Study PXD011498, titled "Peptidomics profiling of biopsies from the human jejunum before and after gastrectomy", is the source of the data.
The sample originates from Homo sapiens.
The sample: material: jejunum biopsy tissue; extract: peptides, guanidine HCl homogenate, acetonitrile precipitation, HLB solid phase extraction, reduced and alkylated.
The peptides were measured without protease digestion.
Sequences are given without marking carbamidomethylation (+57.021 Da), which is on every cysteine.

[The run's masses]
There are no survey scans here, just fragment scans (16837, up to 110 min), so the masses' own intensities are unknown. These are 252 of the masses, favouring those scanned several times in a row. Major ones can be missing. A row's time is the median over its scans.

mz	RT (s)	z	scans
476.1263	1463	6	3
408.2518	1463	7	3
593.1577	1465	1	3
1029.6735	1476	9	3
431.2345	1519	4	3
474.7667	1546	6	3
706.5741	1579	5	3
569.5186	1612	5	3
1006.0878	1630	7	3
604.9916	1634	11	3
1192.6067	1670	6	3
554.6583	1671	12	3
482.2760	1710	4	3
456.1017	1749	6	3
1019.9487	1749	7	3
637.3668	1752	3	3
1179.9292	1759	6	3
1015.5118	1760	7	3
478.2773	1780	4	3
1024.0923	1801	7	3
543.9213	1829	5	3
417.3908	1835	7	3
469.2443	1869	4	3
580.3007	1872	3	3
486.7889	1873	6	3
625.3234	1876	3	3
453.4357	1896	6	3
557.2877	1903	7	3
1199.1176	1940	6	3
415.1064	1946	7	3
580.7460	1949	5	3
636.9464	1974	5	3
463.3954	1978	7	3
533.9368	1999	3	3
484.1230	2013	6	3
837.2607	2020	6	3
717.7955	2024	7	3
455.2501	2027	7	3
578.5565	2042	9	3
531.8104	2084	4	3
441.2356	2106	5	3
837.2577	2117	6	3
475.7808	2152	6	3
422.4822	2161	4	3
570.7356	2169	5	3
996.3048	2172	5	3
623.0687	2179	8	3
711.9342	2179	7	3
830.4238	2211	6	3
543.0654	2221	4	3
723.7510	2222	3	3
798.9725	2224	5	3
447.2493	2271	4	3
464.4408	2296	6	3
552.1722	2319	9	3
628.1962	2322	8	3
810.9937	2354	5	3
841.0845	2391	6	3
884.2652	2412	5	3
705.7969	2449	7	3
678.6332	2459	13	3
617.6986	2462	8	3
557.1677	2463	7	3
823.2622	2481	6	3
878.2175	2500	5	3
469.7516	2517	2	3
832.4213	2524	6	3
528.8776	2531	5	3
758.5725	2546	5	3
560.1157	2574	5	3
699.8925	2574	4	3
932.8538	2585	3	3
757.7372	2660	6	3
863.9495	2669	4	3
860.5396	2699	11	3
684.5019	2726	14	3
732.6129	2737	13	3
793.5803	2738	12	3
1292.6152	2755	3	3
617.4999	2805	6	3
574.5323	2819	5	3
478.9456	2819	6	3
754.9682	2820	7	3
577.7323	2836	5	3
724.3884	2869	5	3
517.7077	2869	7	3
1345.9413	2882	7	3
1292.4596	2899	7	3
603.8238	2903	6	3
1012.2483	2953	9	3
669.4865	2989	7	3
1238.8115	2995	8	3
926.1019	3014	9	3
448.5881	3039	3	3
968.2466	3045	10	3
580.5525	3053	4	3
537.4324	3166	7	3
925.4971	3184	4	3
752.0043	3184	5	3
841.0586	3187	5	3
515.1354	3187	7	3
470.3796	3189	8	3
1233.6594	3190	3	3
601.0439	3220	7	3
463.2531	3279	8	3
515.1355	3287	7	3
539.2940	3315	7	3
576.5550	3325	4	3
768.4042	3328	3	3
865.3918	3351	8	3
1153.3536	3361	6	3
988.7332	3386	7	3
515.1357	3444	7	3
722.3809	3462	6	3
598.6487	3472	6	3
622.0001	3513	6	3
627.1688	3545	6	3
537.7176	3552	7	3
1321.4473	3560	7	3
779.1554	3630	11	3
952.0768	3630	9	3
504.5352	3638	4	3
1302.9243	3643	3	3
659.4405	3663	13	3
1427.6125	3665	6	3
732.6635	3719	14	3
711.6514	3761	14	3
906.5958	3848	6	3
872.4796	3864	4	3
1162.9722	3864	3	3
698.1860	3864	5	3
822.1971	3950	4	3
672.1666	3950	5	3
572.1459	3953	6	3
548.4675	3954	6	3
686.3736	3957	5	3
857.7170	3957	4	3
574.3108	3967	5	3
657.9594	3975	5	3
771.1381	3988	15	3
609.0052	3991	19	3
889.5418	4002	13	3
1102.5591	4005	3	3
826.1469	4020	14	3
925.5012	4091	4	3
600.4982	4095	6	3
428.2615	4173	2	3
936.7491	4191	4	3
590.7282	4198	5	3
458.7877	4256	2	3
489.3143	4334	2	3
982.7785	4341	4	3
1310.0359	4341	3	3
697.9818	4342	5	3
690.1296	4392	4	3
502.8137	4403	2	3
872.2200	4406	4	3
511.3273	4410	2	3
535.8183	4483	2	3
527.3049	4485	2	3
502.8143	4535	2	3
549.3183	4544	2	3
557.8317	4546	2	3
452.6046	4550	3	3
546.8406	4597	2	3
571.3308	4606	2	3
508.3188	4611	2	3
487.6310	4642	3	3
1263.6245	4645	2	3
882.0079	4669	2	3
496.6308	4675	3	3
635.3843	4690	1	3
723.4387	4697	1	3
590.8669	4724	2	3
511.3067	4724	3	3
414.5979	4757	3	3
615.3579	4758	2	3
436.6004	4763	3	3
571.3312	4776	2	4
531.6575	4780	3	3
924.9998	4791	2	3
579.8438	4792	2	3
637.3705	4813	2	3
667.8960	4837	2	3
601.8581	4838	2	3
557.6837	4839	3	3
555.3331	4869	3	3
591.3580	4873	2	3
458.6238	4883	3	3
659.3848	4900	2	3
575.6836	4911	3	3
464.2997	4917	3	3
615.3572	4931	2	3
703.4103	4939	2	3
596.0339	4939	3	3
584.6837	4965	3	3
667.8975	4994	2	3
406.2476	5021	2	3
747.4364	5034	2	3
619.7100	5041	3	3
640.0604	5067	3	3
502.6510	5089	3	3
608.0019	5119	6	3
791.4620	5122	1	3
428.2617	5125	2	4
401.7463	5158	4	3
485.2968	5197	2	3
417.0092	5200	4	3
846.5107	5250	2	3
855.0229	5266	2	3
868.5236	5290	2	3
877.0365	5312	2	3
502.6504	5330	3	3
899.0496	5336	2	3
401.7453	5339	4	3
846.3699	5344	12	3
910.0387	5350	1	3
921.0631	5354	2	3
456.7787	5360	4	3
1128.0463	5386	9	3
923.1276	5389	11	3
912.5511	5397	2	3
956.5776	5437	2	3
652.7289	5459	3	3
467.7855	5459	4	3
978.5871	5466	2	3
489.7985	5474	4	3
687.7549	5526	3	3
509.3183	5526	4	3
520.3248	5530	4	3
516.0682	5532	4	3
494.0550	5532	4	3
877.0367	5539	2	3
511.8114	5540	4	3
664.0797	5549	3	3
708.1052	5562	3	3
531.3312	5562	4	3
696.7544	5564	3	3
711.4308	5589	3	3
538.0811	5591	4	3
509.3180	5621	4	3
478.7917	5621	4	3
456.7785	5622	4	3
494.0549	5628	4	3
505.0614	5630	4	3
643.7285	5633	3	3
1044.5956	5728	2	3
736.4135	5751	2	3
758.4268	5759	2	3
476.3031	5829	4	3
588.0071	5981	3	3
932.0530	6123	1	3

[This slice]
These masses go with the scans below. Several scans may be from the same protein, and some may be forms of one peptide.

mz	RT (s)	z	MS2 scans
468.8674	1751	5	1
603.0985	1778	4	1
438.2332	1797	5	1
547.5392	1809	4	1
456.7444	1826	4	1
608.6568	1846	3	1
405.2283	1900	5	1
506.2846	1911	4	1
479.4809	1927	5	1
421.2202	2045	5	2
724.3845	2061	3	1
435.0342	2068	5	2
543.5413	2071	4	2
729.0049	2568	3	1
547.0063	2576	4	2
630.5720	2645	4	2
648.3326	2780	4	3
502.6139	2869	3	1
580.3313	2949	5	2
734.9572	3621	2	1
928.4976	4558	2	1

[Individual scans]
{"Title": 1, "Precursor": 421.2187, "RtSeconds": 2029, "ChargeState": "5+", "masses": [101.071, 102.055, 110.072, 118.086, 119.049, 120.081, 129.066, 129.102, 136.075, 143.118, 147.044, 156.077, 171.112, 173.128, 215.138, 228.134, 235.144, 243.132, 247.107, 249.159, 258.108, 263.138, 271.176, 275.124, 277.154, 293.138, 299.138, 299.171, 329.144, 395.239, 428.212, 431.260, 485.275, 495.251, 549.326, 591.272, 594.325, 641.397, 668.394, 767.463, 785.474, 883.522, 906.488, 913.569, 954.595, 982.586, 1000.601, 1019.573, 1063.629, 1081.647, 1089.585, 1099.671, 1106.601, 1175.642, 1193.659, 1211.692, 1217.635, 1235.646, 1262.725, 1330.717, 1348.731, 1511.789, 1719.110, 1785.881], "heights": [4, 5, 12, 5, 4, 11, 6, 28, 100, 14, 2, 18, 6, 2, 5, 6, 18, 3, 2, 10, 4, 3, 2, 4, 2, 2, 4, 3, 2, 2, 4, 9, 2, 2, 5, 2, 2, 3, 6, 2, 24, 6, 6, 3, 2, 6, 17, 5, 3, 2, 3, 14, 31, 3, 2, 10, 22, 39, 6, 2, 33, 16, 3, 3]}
Assignment: AVGAEYYLESLNKDKKHH (prob. 99%)
From: NADH dehydrogenase [ubiquinone] 1 beta subcomplex subunit 3 (NDUFB3, O43676)
Peak identities: internal-GA-CO = 101.071; immonium E = 102.055; immonium H = 110.072; internal-GA = 129.066; immonium Y = 136.075; a2 = 143.118; y1 = 156.077; b2 = 171.112; internal-LE-CO = 215.138; b3 = 228.134; internal-LE = 243.132; internal-YL-CO = 249.159; internal-GAE = 258.108; a4 = 271.176; y2-H2O = 275.124; internal-YL = 277.154; y2 = 293.138; b4 = 299.171; b5 = 428.212; y4 = 549.326; b6 = 591.272; y7 = 906.488; y8 = 1019.573; y9-NH3 = 1089.585; y9 = 1106.601; y10-H2O = 1217.635; y10 = 1235.646; y11-H2O = 1330.717; y11 = 1348.731; y12 = 1511.789; y14-H2O = 1785.881

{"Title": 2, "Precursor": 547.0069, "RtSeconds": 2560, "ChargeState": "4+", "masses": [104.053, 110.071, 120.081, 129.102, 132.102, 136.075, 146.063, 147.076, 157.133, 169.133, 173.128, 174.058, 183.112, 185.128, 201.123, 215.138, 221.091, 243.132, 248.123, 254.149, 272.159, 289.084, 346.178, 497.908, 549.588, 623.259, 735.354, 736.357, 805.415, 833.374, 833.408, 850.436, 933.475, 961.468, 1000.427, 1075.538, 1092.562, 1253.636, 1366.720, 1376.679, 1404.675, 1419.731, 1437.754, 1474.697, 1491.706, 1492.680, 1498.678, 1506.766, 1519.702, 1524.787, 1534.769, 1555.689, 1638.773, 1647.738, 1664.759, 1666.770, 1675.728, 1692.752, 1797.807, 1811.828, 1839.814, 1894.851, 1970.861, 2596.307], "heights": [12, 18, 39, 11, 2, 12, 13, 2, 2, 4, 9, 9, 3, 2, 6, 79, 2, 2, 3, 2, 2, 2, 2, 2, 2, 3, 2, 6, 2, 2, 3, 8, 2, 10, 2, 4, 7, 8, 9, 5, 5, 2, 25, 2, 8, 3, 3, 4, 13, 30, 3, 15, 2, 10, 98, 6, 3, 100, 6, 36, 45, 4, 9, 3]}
Assignment: [+42.0106]-MDSKHQCVKLNDGHFMPV (prob. 90%)
From: Aldo-keto reductase family 1 member C3 (AKR1C3, P42330)
Peak identities: immonium M = 104.053; immonium H = 110.071; immonium F = 120.081; a1 = 146.063; b1 = 174.058; y2 = 215.138; b2 = 289.084; y3 = 346.178; b5-H2O = 623.259; b12 = 1498.678; b13 = 1555.689; y14-NH3 = 1664.759; b14-NH3 = 1675.728; b14 = 1692.752; a15 = 1811.828; b15 = 1839.814; b16 = 1970.861

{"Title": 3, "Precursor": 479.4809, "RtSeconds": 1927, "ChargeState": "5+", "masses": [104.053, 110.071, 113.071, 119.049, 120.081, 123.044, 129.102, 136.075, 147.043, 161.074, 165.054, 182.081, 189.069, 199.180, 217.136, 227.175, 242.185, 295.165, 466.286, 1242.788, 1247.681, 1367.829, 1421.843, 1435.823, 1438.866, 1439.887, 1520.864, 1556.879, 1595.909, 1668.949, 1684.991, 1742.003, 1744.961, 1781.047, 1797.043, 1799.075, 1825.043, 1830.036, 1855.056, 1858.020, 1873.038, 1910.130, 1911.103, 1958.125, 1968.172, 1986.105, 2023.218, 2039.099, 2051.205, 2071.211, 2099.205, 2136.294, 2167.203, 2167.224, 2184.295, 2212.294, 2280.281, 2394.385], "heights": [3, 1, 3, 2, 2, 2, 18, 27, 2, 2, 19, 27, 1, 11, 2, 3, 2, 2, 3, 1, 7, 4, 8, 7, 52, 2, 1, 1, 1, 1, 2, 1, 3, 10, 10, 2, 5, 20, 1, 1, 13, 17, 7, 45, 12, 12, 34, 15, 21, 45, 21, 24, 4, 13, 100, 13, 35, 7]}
Assignment: ILKNFEKLKKPRGETKGMIY (prob. 90%)
From: Proteasome activator complex subunit 1 (PSME1, Q06323)
Peak identities: immonium M = 104.053; immonium F = 120.081; immonium Y = 136.075; y1 = 182.081; a2 = 199.180; b2 = 227.175; y2 = 295.165; b10 = 1242.788; y13 = 1520.864; b17 = 1968.172; y17 = 2039.099; a18 = 2071.211; b18 = 2099.205; y18 = 2167.203; a19 = 2184.295; b19 = 2212.294; y19 = 2280.281

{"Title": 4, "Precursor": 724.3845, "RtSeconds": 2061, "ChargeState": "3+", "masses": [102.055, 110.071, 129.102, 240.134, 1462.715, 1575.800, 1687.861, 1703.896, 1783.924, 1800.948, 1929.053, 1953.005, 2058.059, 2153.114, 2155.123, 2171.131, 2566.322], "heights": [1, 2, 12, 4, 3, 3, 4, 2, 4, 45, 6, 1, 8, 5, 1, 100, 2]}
Assignment: [+42.0106]-AEKPKLHYSNIRGRMESI (prob. 90%)
From: Glutathione S-transferase A2 (GSTA2, P09210)
Peak identities: immonium E = 102.055; immonium H = 110.071; y12 = 1462.715; y13 = 1575.800; y14 = 1703.896; y15-NH3 = 1783.924; y15 = 1800.948; y16 = 1929.053; b16 = 1953.005; p = 2171.131

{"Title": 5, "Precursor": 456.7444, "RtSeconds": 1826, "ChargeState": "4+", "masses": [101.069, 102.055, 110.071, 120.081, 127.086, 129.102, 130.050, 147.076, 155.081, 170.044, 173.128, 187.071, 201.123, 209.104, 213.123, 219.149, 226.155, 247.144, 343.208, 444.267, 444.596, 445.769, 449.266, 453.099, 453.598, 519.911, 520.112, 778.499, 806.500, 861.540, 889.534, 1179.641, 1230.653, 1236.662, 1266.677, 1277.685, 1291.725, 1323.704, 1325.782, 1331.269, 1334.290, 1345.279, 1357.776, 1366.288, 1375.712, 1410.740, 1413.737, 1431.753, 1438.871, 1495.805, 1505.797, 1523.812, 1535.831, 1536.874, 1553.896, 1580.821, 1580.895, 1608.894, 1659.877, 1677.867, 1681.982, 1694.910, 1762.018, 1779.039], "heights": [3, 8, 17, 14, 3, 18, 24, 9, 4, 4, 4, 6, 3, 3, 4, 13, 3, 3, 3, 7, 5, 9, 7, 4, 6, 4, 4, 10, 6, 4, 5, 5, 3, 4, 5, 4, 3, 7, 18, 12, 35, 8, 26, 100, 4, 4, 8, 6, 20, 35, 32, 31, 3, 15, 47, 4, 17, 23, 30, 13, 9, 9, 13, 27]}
Assignment: FVKRQFMNKSLSGPGQ (prob. 90%)
From: Actin-related protein 2/3 complex subunit 3 (ARPC3, O15145)
Peak identities: immonium F = 120.081; y1-NH3 = 130.050; y1 = 147.076; y2-NH3 = 187.071; a2 = 219.149; b2 = 247.144; b9 = 1179.641; b10 = 1266.677; b13-H2O = 1505.797; b13 = 1523.812; b15-H2O = 1659.877

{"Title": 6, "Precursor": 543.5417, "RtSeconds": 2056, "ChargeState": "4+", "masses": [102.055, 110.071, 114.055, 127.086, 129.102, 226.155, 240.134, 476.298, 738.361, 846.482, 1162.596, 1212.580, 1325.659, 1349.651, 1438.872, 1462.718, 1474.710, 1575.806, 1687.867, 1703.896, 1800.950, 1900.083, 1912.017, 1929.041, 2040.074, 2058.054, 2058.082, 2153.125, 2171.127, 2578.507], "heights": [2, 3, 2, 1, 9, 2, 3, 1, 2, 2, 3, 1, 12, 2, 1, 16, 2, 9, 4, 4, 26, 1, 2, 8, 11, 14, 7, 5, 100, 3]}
Same neutral mass as scan 4, in a different charge state and at about the same time. Shared peaks include that scan's y12, y13, y14, y15 and y16.
Assignment: [+42.0106]-AEKPKLHYSNIRGRMESI (prob. 99%)
From: Glutathione S-transferase A2 (GSTA2, P09210)
Peak identities: immonium E = 102.055; immonium H = 110.071; b1 = 114.055; internal-KP = 226.155; internal-PKLH = 476.298; b7 = 846.482; y10 = 1162.596; y11 = 1325.659; y12 = 1462.718; y13 = 1575.806; y14 = 1703.896; y15 = 1800.950; y16-NH3 = 1912.017; y16 = 1929.041; y17 = 2058.082; p = 2171.127

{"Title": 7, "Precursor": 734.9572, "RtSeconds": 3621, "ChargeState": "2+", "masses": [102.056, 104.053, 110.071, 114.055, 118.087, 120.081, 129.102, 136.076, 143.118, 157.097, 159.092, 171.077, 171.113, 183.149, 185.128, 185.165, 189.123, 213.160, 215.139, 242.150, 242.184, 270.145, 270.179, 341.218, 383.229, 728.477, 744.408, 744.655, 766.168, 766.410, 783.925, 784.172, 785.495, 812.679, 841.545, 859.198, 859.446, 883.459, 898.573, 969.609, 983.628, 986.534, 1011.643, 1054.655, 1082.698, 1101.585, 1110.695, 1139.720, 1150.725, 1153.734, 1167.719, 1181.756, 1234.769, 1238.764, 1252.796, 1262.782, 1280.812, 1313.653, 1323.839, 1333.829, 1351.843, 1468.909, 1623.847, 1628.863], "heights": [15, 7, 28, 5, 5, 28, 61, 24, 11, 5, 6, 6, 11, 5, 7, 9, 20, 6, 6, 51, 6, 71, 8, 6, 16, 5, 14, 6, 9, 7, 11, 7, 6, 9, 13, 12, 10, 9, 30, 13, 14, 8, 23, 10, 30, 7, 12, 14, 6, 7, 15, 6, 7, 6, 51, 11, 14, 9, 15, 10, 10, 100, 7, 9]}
Assignment: [+42.0106]-AGVLKKTTGLVGLAV (prob. 99%)
From: NADH dehydrogenase [ubiquinone] 1 alpha subcomplex subunit 5 (NDUFA5, Q16718)
Peak identities: b1 = 114.055; y1 = 118.087; b2 = 171.077; y2-H2O = 171.113; y2 = 189.123; a3 = 242.150; b3 = 270.145; internal-GVL = 270.179; y4-H2O = 341.218; b4 = 383.229; a11 = 1082.698; b11 = 1110.695; a12 = 1139.720; b12 = 1167.719; y12-H2O = 1181.756; a13 = 1252.796; b13-H2O = 1262.782; b13 = 1280.812; a14 = 1323.839; b14-H2O = 1333.829; b14 = 1351.843; p = 1468.909

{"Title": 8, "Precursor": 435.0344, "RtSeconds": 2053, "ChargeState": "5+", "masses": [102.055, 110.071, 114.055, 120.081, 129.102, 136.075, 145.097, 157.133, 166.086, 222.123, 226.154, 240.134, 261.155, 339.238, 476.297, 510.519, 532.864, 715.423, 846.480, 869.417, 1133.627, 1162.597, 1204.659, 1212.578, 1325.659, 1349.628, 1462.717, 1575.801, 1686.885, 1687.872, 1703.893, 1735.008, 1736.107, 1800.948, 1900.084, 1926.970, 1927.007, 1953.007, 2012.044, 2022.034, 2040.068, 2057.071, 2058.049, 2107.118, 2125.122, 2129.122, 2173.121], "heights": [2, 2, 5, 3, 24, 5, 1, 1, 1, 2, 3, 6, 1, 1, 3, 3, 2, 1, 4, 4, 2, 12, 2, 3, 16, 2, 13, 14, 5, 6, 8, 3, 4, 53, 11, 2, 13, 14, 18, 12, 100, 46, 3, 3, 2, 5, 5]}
Same neutral mass as scan 6, at another charge and at about the same time. Shared peaks include that scan's b1, b7, y10, y11, y12, y13, y14 and y15.
Assignment: [+42.0106]-AEKPKLHYSNIRGRMESI (prob. 99%)
From: Glutathione S-transferase A2 (GSTA2, P09210)
Peak identities: immonium E = 102.055; immonium H = 110.071; b1 = 114.055; immonium Y = 136.075; internal-KP = 226.154; internal-PKL = 339.238; internal-PKLH = 476.297; b7 = 846.480; y10 = 1162.597; y11 = 1325.659; y12 = 1462.717; y13 = 1575.801; y14 = 1703.893; y15 = 1800.948; b16 = 1953.007; b17-H2O = 2022.034

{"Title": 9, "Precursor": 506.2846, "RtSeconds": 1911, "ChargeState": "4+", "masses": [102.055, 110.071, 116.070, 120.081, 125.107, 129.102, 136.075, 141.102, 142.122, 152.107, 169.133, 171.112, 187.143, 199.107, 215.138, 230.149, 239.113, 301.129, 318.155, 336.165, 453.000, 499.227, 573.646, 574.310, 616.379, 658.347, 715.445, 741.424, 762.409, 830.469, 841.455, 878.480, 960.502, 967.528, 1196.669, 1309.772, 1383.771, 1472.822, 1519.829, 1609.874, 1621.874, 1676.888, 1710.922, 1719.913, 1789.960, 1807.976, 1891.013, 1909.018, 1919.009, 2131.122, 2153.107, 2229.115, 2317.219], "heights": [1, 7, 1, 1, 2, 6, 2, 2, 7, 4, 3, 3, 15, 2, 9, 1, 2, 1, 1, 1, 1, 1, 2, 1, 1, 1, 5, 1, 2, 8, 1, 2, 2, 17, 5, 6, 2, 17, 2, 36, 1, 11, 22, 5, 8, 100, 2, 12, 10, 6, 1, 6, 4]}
Assignment: LTPTHYLTKHDVERLKA (prob. 99%)
From: Dolichyl-diphosphooligosaccharide--protein glycosyltransferase subunit 2 (RPN2, P04844)
Peak identities: immonium E = 102.055; immonium H = 110.071; immonium Y = 136.075; internal-TP-CO = 171.112; a2 = 187.143; internal-TP = 199.107; b2 = 215.138; internal-TK = 230.149; internal-TH = 239.113; internal-HY = 301.129; internal-PTH-H2O = 318.155; internal-PTH = 336.165; internal-PTHY = 499.227; y5 = 616.379; y6 = 715.445; y7 = 830.469; y8 = 967.528; y10 = 1196.669; y12 = 1472.822; y13 = 1609.874; y14 = 1710.922; y15-H2O = 1789.960; y15 = 1807.976; y16-H2O = 1891.013; y16 = 1909.018

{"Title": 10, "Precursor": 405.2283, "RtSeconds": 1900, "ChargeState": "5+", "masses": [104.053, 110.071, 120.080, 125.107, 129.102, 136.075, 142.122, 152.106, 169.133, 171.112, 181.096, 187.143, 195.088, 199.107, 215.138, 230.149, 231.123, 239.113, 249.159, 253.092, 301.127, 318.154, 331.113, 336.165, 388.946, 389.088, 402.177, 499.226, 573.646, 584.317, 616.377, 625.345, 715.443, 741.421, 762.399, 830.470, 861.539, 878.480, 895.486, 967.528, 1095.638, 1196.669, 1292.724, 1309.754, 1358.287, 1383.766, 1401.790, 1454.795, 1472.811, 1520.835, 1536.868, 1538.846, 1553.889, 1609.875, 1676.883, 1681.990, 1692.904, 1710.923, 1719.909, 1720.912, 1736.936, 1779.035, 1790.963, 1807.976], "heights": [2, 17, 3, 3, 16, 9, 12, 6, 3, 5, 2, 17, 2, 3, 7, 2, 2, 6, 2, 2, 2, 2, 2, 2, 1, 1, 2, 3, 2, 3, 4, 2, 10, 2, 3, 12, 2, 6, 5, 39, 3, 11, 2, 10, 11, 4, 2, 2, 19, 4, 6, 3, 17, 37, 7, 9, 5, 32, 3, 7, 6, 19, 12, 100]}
Same neutral mass as scan 9, at another charge and at about the same time. Recurring here: that scan's y6, y7, y8, y10, y12, y13, y14 and y15.
Assignment: LTPTHYLTKHDVERLKA (prob. 99%)
From: Dolichyl-diphosphooligosaccharide--protein glycosyltransferase subunit 2 (RPN2, P04844)
Peak identities: immonium H = 110.071; immonium Y = 136.075; internal-TP-CO = 171.112; internal-TP-H2O = 181.096; a2 = 187.143; internal-TP = 199.107; b2 = 215.138; internal-TK = 230.149; internal-TH = 239.113; internal-HD = 253.092; internal-HY = 301.127; internal-PTH-H2O = 318.154; internal-PTH = 336.165; internal-THY = 402.177; internal-PTHY = 499.226; y5 = 616.377; y6 = 715.443; y7 = 830.470; y15-H2O^2 = 895.486; y8 = 967.528; y10 = 1196.669; y11-NH3 = 1292.724; y11 = 1309.754; y12-H2O = 1454.795; y12 = 1472.811; y13 = 1609.875; y14-H2O = 1692.904; y14 = 1710.923; y15-NH3 = 1790.963; y15 = 1807.976

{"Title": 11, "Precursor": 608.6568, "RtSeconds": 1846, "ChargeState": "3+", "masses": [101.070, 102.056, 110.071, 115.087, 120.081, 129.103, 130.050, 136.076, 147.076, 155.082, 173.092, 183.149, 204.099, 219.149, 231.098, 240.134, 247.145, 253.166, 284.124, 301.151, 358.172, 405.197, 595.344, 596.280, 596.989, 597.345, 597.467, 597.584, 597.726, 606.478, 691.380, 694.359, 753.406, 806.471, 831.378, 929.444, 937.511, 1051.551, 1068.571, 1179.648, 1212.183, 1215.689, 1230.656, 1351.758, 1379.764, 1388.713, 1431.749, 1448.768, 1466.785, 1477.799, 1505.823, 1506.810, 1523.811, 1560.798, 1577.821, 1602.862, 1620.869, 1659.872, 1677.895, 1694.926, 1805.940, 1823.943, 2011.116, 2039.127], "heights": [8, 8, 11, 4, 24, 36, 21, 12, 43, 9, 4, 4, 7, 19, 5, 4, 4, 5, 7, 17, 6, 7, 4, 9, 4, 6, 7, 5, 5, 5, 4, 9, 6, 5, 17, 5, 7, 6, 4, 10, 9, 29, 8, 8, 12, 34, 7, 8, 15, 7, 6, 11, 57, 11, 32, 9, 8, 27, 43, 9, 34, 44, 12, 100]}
Same neutral mass as scan 5, at another charge and at about the same time. The peaks in common include scan 5's b2, b9, b13 and y1.
Assignment: FVKRQFMNKSLSGPGQ (prob. 99%)
From: Actin-related protein 2/3 complex subunit 3 (ARPC3, O15145)
Peak identities: immonium Q = 101.070; immonium F = 120.081; y1-NH3 = 130.050; y1 = 147.076; internal-GP = 155.082; y2 = 204.099; a2 = 219.149; b2 = 247.145; y3-NH3 = 284.124; y3 = 301.151; y4 = 358.172; b13-H2O^2 = 753.406; b6 = 806.471; b7 = 937.511; b8 = 1051.551; b9 = 1179.648; b11 = 1379.764; b12-H2O = 1448.768; b12 = 1466.785; b13-H2O = 1505.823; b13 = 1523.811; y14-NH3 = 1560.798; y14 = 1577.821; b14-H2O = 1602.862; b14 = 1620.869; b15-H2O = 1659.872; b15 = 1677.895

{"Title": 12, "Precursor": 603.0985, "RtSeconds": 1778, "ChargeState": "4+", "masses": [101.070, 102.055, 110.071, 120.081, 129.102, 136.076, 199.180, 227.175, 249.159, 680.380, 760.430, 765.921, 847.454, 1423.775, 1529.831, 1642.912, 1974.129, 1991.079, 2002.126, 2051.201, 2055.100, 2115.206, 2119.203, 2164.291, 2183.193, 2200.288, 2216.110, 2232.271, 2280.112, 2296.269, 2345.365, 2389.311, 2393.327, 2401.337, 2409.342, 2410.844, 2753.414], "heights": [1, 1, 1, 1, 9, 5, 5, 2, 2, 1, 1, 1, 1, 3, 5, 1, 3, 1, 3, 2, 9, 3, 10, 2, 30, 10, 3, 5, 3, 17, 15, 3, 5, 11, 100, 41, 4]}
Against scan 3, this peptide measures about 16.00 Da heavier. Shared peaks include that scan's b2. Moved by the same mass: scan 3's b18 to 2115.206, y17 to 2055.100, y18 to 2183.193, y19 to 2296.269.
Assignment: ILKNFEKLKKPRGETKGM[+15.9949]IY (prob. 90%)
From: Proteasome activator complex subunit 1 (PSME1, Q06323)
Peak identities: immonium E = 102.055; immonium F = 120.081; immonium Y = 136.076; a2 = 199.180; b2 = 227.175; y12 = 1423.775; b18-CH4SO = 2051.201; y17 = 2055.100; b18 = 2115.206; y18-CH4SO = 2119.203; b19-CH4SO = 2164.291; y18 = 2183.193; y19-CH4SO = 2232.271; y19 = 2296.269

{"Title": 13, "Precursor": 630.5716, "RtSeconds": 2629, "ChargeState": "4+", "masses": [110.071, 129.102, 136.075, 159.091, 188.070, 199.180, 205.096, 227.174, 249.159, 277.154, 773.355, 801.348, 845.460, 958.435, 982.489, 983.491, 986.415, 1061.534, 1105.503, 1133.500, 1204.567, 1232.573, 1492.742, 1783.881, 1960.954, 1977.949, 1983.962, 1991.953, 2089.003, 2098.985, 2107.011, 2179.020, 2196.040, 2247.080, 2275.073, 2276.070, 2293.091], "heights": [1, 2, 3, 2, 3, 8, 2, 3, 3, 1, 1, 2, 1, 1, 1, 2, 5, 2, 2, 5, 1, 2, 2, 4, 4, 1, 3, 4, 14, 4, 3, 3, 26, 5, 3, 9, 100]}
Assignment: LLPPDAEGPHGQFVSEKRVEQW (prob. 90%)
From: Carbonyl reductase [NADPH] 1 (CBR1, P16152)
Peak identities: immonium H = 110.071; immonium W = 159.091; a2 = 199.180; y1 = 205.096; b2 = 227.174; y6 = 845.460; y8 = 1061.534; y12 = 1492.742; y15 = 1783.881; y17 = 1983.962; y18 = 2098.985; y19-NH3 = 2179.020; y19 = 2196.040; y20-H2O = 2275.073; y20-NH3 = 2276.070; y20 = 2293.091

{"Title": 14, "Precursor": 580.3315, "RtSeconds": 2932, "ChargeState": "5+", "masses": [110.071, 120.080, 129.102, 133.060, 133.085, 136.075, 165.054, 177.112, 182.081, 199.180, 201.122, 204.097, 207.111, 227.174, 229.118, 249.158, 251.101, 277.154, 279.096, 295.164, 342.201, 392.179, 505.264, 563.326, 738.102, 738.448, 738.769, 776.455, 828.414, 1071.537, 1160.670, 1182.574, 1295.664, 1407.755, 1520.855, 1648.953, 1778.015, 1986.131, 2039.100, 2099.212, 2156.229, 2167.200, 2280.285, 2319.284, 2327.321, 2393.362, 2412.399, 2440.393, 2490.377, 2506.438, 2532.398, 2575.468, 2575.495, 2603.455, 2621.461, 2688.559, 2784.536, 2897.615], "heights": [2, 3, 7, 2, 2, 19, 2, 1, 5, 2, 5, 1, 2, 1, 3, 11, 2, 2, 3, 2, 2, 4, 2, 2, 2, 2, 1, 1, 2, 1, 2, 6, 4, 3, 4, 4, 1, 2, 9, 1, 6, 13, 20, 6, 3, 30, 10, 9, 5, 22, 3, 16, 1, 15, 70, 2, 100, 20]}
Compared with scan 3, this peptide measures about 504.25 Da heavier. Shared peaks include scan 3's y1, y2, y13, y17, y18 and y19. Moved by the same mass: that scan's b18 to 2603.455 (b22 here).
Assignment: LYDIILKNFEKLKKPRGETKGMIY (prob. 99%)
From: Proteasome activator complex subunit 1 (PSME1, Q06323)
Peak identities: immonium F = 120.080; immonium Y = 136.075; y1 = 182.081; internal-II-CO = 199.180; internal-DI-CO = 201.122; internal-II = 227.174; internal-DI = 229.118; a2 = 249.158; internal-YD-CO = 251.101; b2 = 277.154; internal-YD = 279.096; y2 = 295.164; internal-DII = 342.201; b3 = 392.179; b4 = 505.264; y13 = 1520.855; y14 = 1648.953; y17 = 2039.100; y18 = 2167.200; y19 = 2280.285; y20 = 2393.362; y21 = 2506.438; a22 = 2575.468; b22 = 2603.455; y22 = 2621.461; y23 = 2784.536; p = 2897.615

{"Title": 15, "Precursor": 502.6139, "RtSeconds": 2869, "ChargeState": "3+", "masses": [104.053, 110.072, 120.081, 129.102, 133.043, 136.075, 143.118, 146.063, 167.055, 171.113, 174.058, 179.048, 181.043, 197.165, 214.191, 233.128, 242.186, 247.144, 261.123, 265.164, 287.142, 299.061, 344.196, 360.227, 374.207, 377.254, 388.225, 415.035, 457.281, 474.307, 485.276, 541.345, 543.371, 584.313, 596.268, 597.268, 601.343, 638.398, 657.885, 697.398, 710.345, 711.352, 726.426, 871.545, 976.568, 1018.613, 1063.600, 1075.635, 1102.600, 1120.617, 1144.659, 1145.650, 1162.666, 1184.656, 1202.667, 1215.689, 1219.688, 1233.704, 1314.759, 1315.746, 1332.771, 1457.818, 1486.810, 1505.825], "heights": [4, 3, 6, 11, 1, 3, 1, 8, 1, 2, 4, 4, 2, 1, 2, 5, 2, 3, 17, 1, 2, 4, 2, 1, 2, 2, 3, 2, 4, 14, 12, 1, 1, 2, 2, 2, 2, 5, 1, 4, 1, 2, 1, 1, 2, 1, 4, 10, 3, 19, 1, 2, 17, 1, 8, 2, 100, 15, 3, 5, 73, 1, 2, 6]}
Assignment: [+42.0106]-MLGSGFKAERLRV (prob. 99%)
From: IST1 homolog (IST1, P53990)
Peak identities: immonium M = 104.053; immonium F = 120.081; internal-LG-CO = 143.118; a1 = 146.063; internal-LG = 171.113; b1 = 174.058; b2 = 287.142; y10^3 = 388.225; y4 = 543.371; y11-H2O^2 = 601.343; y12-H2O^2 = 657.885; y6-NH3 = 726.426; y7 = 871.545; y8 = 1018.613; y9 = 1075.635; y10-H2O = 1144.659; y10-NH3 = 1145.650; y10 = 1162.666; y11-NH3 = 1202.667; y11 = 1219.688; y12-H2O = 1314.759; y12-NH3 = 1315.746; y12 = 1332.771; p = 1505.825

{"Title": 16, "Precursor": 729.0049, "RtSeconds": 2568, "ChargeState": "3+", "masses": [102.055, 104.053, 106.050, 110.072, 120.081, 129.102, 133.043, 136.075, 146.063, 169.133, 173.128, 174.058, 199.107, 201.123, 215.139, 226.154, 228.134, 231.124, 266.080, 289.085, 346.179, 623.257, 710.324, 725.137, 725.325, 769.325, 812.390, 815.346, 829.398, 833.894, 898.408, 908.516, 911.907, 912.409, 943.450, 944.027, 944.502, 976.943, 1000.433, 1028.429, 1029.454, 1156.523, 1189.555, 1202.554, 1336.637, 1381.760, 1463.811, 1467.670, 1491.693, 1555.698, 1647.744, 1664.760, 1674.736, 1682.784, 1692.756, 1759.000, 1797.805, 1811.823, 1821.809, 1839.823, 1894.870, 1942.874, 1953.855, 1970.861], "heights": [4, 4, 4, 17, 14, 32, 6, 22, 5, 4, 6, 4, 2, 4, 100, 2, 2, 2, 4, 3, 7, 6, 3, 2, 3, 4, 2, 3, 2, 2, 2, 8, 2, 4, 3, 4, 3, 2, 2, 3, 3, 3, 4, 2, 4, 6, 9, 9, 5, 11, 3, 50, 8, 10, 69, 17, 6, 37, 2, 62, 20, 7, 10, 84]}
The same neutral mass as scan 2, in a different charge state and at about the same time. The peaks in common include scan 2's b1, b2, b13, b14, b15, b16, y2 and y3.
Assignment: [+42.0106]-MDSKHQCVKLNDGHFMPV (prob. 99%)
From: Aldo-keto reductase family 1 member C3 (AKR1C3, P42330)
Peak identities: immonium M = 104.053; immonium H = 110.072; immonium F = 120.081; immonium C(cam) = 133.043; a1 = 146.063; b1 = 174.058; y2 = 215.139; internal-LN = 228.134; b2 = 289.085; y3 = 346.179; b5-H2O = 623.257; b6 = 769.325; b15-NH3^2 = 911.907; b15-NH3^2 isotope = 912.409; a8 = 1000.433; b8 = 1028.429; b9 = 1156.523; b13 = 1555.698; y14-NH3 = 1664.760; b14-H2O = 1674.736; b14 = 1692.756; a15 = 1811.823; b15-H2O = 1821.809; b15 = 1839.823; a16 = 1942.874; b16-NH3 = 1953.855; b16 = 1970.861

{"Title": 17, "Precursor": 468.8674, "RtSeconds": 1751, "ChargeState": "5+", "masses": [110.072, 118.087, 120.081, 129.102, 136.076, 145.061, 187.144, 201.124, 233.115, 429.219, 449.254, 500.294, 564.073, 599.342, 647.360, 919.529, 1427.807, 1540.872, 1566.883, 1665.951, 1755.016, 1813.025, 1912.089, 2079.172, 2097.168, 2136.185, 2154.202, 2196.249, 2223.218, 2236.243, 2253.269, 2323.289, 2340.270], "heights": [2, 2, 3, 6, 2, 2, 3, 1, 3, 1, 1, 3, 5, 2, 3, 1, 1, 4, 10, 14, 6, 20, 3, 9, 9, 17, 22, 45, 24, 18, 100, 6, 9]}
Assignment: SGQRVFVVKRQNRGREPIDV (prob. 90%)
From: Ragulator complex protein LAMTOR4 (LAMTOR4, Q0VGL1)
Peak identities: y1 = 118.087; immonium F = 120.081; b2 = 145.061; y2 = 233.115; b4 = 429.219; y13 = 1566.883; y14 = 1665.951; y15 = 1813.025; y16 = 1912.089; y18 = 2196.249; b19 = 2223.218; y19-NH3 = 2236.243; y19 = 2253.269

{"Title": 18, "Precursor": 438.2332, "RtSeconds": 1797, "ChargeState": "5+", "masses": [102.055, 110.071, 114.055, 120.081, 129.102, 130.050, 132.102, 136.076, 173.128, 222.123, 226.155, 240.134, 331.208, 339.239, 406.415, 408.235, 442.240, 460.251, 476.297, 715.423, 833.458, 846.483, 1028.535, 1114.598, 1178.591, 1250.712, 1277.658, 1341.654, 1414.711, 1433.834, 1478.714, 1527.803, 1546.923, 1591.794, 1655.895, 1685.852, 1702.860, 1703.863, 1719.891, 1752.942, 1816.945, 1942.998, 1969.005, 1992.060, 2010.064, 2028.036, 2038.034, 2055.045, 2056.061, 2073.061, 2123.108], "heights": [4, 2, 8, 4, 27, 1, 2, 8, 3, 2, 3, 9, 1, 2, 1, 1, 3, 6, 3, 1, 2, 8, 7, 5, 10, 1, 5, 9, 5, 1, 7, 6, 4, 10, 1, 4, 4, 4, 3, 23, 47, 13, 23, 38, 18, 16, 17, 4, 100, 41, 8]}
Relative to scan 6, this peptide measures about 15.99 Da heavier. Recurring here: scan 6's b1 and b7. Moved by the same mass: scan 6's y10 to 1178.591, y11 to 1341.654, y12 to 1478.714, y13 to 1591.794, y14 to 1719.891.
Assignment: [+42.0106]-AEKPKLHYSNIRGRM[+15.9949]ESI (prob. 99%)
From: Glutathione S-transferase A2 (GSTA2, P09210)
Peak identities: immonium E = 102.055; immonium H = 110.071; b1 = 114.055; y1 = 132.102; immonium Y = 136.076; internal-KP = 226.155; internal-PKL = 339.239; internal-PKLH = 476.297; b7 = 846.483; y10-CH4SO = 1114.598; y10 = 1178.591; y11-CH4SO = 1277.658; y11 = 1341.654; y12-CH4SO = 1414.711; y12 = 1478.714; y13-CH4SO = 1527.803; y13 = 1591.794; y14-CH4SO = 1655.895; y14-NH3 = 1702.860; y14-NH3 isotope = 1703.863; y14 = 1719.891; y15-CH4SO = 1752.942; y15 = 1816.945; b16 = 1969.005; b17-H2O = 2038.034

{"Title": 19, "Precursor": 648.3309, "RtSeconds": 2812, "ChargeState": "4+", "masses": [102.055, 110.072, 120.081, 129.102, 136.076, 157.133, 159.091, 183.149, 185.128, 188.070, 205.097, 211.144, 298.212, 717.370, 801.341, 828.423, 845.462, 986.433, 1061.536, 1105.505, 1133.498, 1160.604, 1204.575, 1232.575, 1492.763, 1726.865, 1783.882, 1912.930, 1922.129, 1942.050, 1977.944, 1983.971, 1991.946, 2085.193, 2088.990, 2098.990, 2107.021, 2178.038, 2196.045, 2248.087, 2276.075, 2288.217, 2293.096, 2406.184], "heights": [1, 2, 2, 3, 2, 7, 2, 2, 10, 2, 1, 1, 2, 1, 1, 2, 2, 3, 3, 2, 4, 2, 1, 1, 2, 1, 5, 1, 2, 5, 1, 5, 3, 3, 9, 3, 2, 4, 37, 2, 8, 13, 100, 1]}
Compared with scan 13, the neutral mass is about 71.04 Da heavier. Shared peaks include that scan's y6, y8, y12, y15, y17, y18, y19 and y20. Shifted by that mass: that scan's b2 to 298.212 (b3 here).
Assignment: ALLPPDAEGPHGQFVSEKRVEQW (prob. 99%)
From: Carbonyl reductase [NADPH] 1 (CBR1, P16152)
Peak identities: immonium E = 102.055; immonium H = 110.072; immonium F = 120.081; a2 = 157.133; immonium W = 159.091; internal-LP-CO = 183.149; b2 = 185.128; y1 = 205.097; internal-LP = 211.144; b3 = 298.212; y5 = 717.370; y6 = 845.462; y8 = 1061.536; y9 = 1160.604; y12 = 1492.763; y14 = 1726.865; y15 = 1783.882; y16 = 1912.930; y17 = 1983.971; y18 = 2098.990; y19-H2O = 2178.038; y19 = 2196.045; y20-NH3 = 2276.075; y20 = 2293.096; y21 = 2406.184

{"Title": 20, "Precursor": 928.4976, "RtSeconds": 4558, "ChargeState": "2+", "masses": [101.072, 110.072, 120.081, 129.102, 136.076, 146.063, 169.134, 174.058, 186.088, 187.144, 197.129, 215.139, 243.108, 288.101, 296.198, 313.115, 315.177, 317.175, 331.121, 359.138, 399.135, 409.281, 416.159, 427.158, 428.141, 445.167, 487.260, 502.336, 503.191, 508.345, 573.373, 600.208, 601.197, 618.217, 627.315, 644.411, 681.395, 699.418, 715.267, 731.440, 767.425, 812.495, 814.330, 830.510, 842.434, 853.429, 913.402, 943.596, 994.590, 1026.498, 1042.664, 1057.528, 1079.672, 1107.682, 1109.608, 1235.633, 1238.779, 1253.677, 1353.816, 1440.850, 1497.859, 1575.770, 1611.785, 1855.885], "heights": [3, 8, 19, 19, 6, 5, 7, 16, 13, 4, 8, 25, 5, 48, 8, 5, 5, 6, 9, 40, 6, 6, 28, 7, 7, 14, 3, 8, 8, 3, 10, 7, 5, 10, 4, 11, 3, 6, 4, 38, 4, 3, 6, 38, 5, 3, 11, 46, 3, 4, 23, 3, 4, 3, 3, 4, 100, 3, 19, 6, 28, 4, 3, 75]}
Assignment: [+42.0106]-MNAGSDPVVIVSAARTII (prob. 99%)
From: Acetyl-CoA acetyltransferase, cytosolic (ACAT2, Q9BWD1)
Peak identities: a1 = 146.063; internal-PV-CO = 169.134; b1 = 174.058; internal-NA = 186.088; internal-TI-CO = 187.144; internal-PV = 197.129; internal-TI = 215.139; internal-NAG = 243.108; b2 = 288.101; internal-PVV = 296.198; b3 = 359.138; b4-NH3 = 399.135; internal-PVVI = 409.281; b4 = 416.159; y4 = 502.336; b5 = 503.191; internal-PVVIV = 508.345; y5 = 573.373; b6-H2O = 600.208; b6-NH3 = 601.197; b6 = 618.217; y6 = 644.411; b7 = 715.267; y7 = 731.440; y8-H2O = 812.495; b8 = 814.330; y8 = 830.510; b9 = 913.402; y9 = 943.596; b10 = 1026.498; y10 = 1042.664; y12 = 1238.779; y13 = 1353.816; y14 = 1440.850; y15 = 1497.859

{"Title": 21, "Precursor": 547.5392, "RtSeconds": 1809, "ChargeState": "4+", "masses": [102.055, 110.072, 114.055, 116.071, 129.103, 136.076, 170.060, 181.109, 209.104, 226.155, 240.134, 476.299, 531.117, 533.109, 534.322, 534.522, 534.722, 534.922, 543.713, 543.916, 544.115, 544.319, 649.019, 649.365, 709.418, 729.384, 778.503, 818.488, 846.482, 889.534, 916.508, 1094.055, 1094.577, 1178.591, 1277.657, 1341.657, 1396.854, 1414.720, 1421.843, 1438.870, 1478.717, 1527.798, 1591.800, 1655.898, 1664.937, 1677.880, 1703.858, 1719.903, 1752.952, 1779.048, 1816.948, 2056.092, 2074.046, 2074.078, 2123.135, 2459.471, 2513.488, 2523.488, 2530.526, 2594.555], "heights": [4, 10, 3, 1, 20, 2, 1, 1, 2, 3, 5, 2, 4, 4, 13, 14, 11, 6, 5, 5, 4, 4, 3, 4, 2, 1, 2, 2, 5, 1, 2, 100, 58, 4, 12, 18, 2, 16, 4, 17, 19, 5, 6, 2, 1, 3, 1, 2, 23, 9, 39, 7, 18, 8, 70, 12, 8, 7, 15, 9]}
The same neutral mass as scan 18, at another charge and at about the same time. Recurring here: that scan's b1, b7, y10, y11, y12, y13, y14 and y15.
Assignment: [+42.0106]-AEKPKLHYSNIRGRM[+15.9949]ESI (prob. 90%)
From: Glutathione S-transferase A2 (GSTA2, P09210)
Peak identities: immonium E = 102.055; immonium H = 110.072; b1 = 114.055; immonium Y = 136.076; internal-PKLH = 476.299; y16^3 = 649.019; b6 = 709.418; a7 = 818.488; b7 = 846.482; y10 = 1178.591; y11-CH4SO = 1277.657; y11 = 1341.657; y12-CH4SO = 1414.720; y12 = 1478.717; y13-CH4SO = 1527.798; y13 = 1591.800; y14-CH4SO = 1655.898; y14 = 1719.903; y15-CH4SO = 1752.952; y15 = 1816.948; y17-H2O = 2056.092; y17 = 2074.078

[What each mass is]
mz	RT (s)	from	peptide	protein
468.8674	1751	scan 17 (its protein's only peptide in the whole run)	SGQRVFVVKRQNRGREPIDV	LAMTOR4 (rests on one peptide)
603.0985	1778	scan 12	ILKNFEKLKKPRGETKGM[+15.9949]IY	PSME1
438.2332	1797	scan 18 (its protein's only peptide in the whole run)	[+42.0106]-AEKPKLHYSNIRGRM[+15.9949]ESI	GSTA2 (rests on one peptide)
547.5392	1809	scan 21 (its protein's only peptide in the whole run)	[+42.0106]-AEKPKLHYSNIRGRM[+15.9949]ESI	GSTA2 (rests on one peptide)
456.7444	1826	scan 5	FVKRQFMNKSLSGPGQ	ARPC3
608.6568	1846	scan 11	FVKRQFMNKSLSGPGQ	ARPC3
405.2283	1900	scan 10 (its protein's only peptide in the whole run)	LTPTHYLTKHDVERLKA	RPN2 (rests on one peptide)
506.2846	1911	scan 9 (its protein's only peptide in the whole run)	LTPTHYLTKHDVERLKA	RPN2 (rests on one peptide)
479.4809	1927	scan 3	ILKNFEKLKKPRGETKGMIY	PSME1
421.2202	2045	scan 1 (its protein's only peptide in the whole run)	AVGAEYYLESLNKDKKHH	NDUFB3 (rests on one peptide)
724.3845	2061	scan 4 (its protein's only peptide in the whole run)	[+42.0106]-AEKPKLHYSNIRGRMESI	GSTA2 (rests on one peptide)
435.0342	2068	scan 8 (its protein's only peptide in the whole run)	[+42.0106]-AEKPKLHYSNIRGRMESI	GSTA2 (rests on one peptide)
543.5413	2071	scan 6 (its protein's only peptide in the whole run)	[+42.0106]-AEKPKLHYSNIRGRMESI	GSTA2 (rests on one peptide)
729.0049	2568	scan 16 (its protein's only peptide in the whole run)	[+42.0106]-MDSKHQCVKLNDGHFMPV	AKR1C3 (rests on one peptide)
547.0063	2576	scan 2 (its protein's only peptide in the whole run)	[+42.0106]-MDSKHQCVKLNDGHFMPV	AKR1C3 (rests on one peptide)
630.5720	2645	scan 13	LLPPDAEGPHGQFVSEKRVEQW	CBR1
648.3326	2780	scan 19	ALLPPDAEGPHGQFVSEKRVEQW	CBR1
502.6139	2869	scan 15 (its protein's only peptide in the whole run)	[+42.0106]-MLGSGFKAERLRV	IST1 (rests on one peptide)
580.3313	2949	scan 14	LYDIILKNFEKLKKPRGETKGMIY	PSME1
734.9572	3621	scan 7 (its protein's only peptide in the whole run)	[+42.0106]-AGVLKKTTGLVGLAV	NDUFA5 (rests on one peptide)
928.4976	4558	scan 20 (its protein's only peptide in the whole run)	[+42.0106]-MNAGSDPVVIVSAARTII	ACAT2 (rests on one peptide)

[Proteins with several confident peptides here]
- Scans 3, 12 and 14: 2 peptides of Proteasome activator complex subunit 1 (PSME1, Q06323). These scans cover residues 226-249 of its 249 residues.
- Scans 13 and 19: 2 peptides of Carbonyl reductase [NADPH] 1 (CBR1, P16152). These scans cover residues 255-277 of its 277 residues.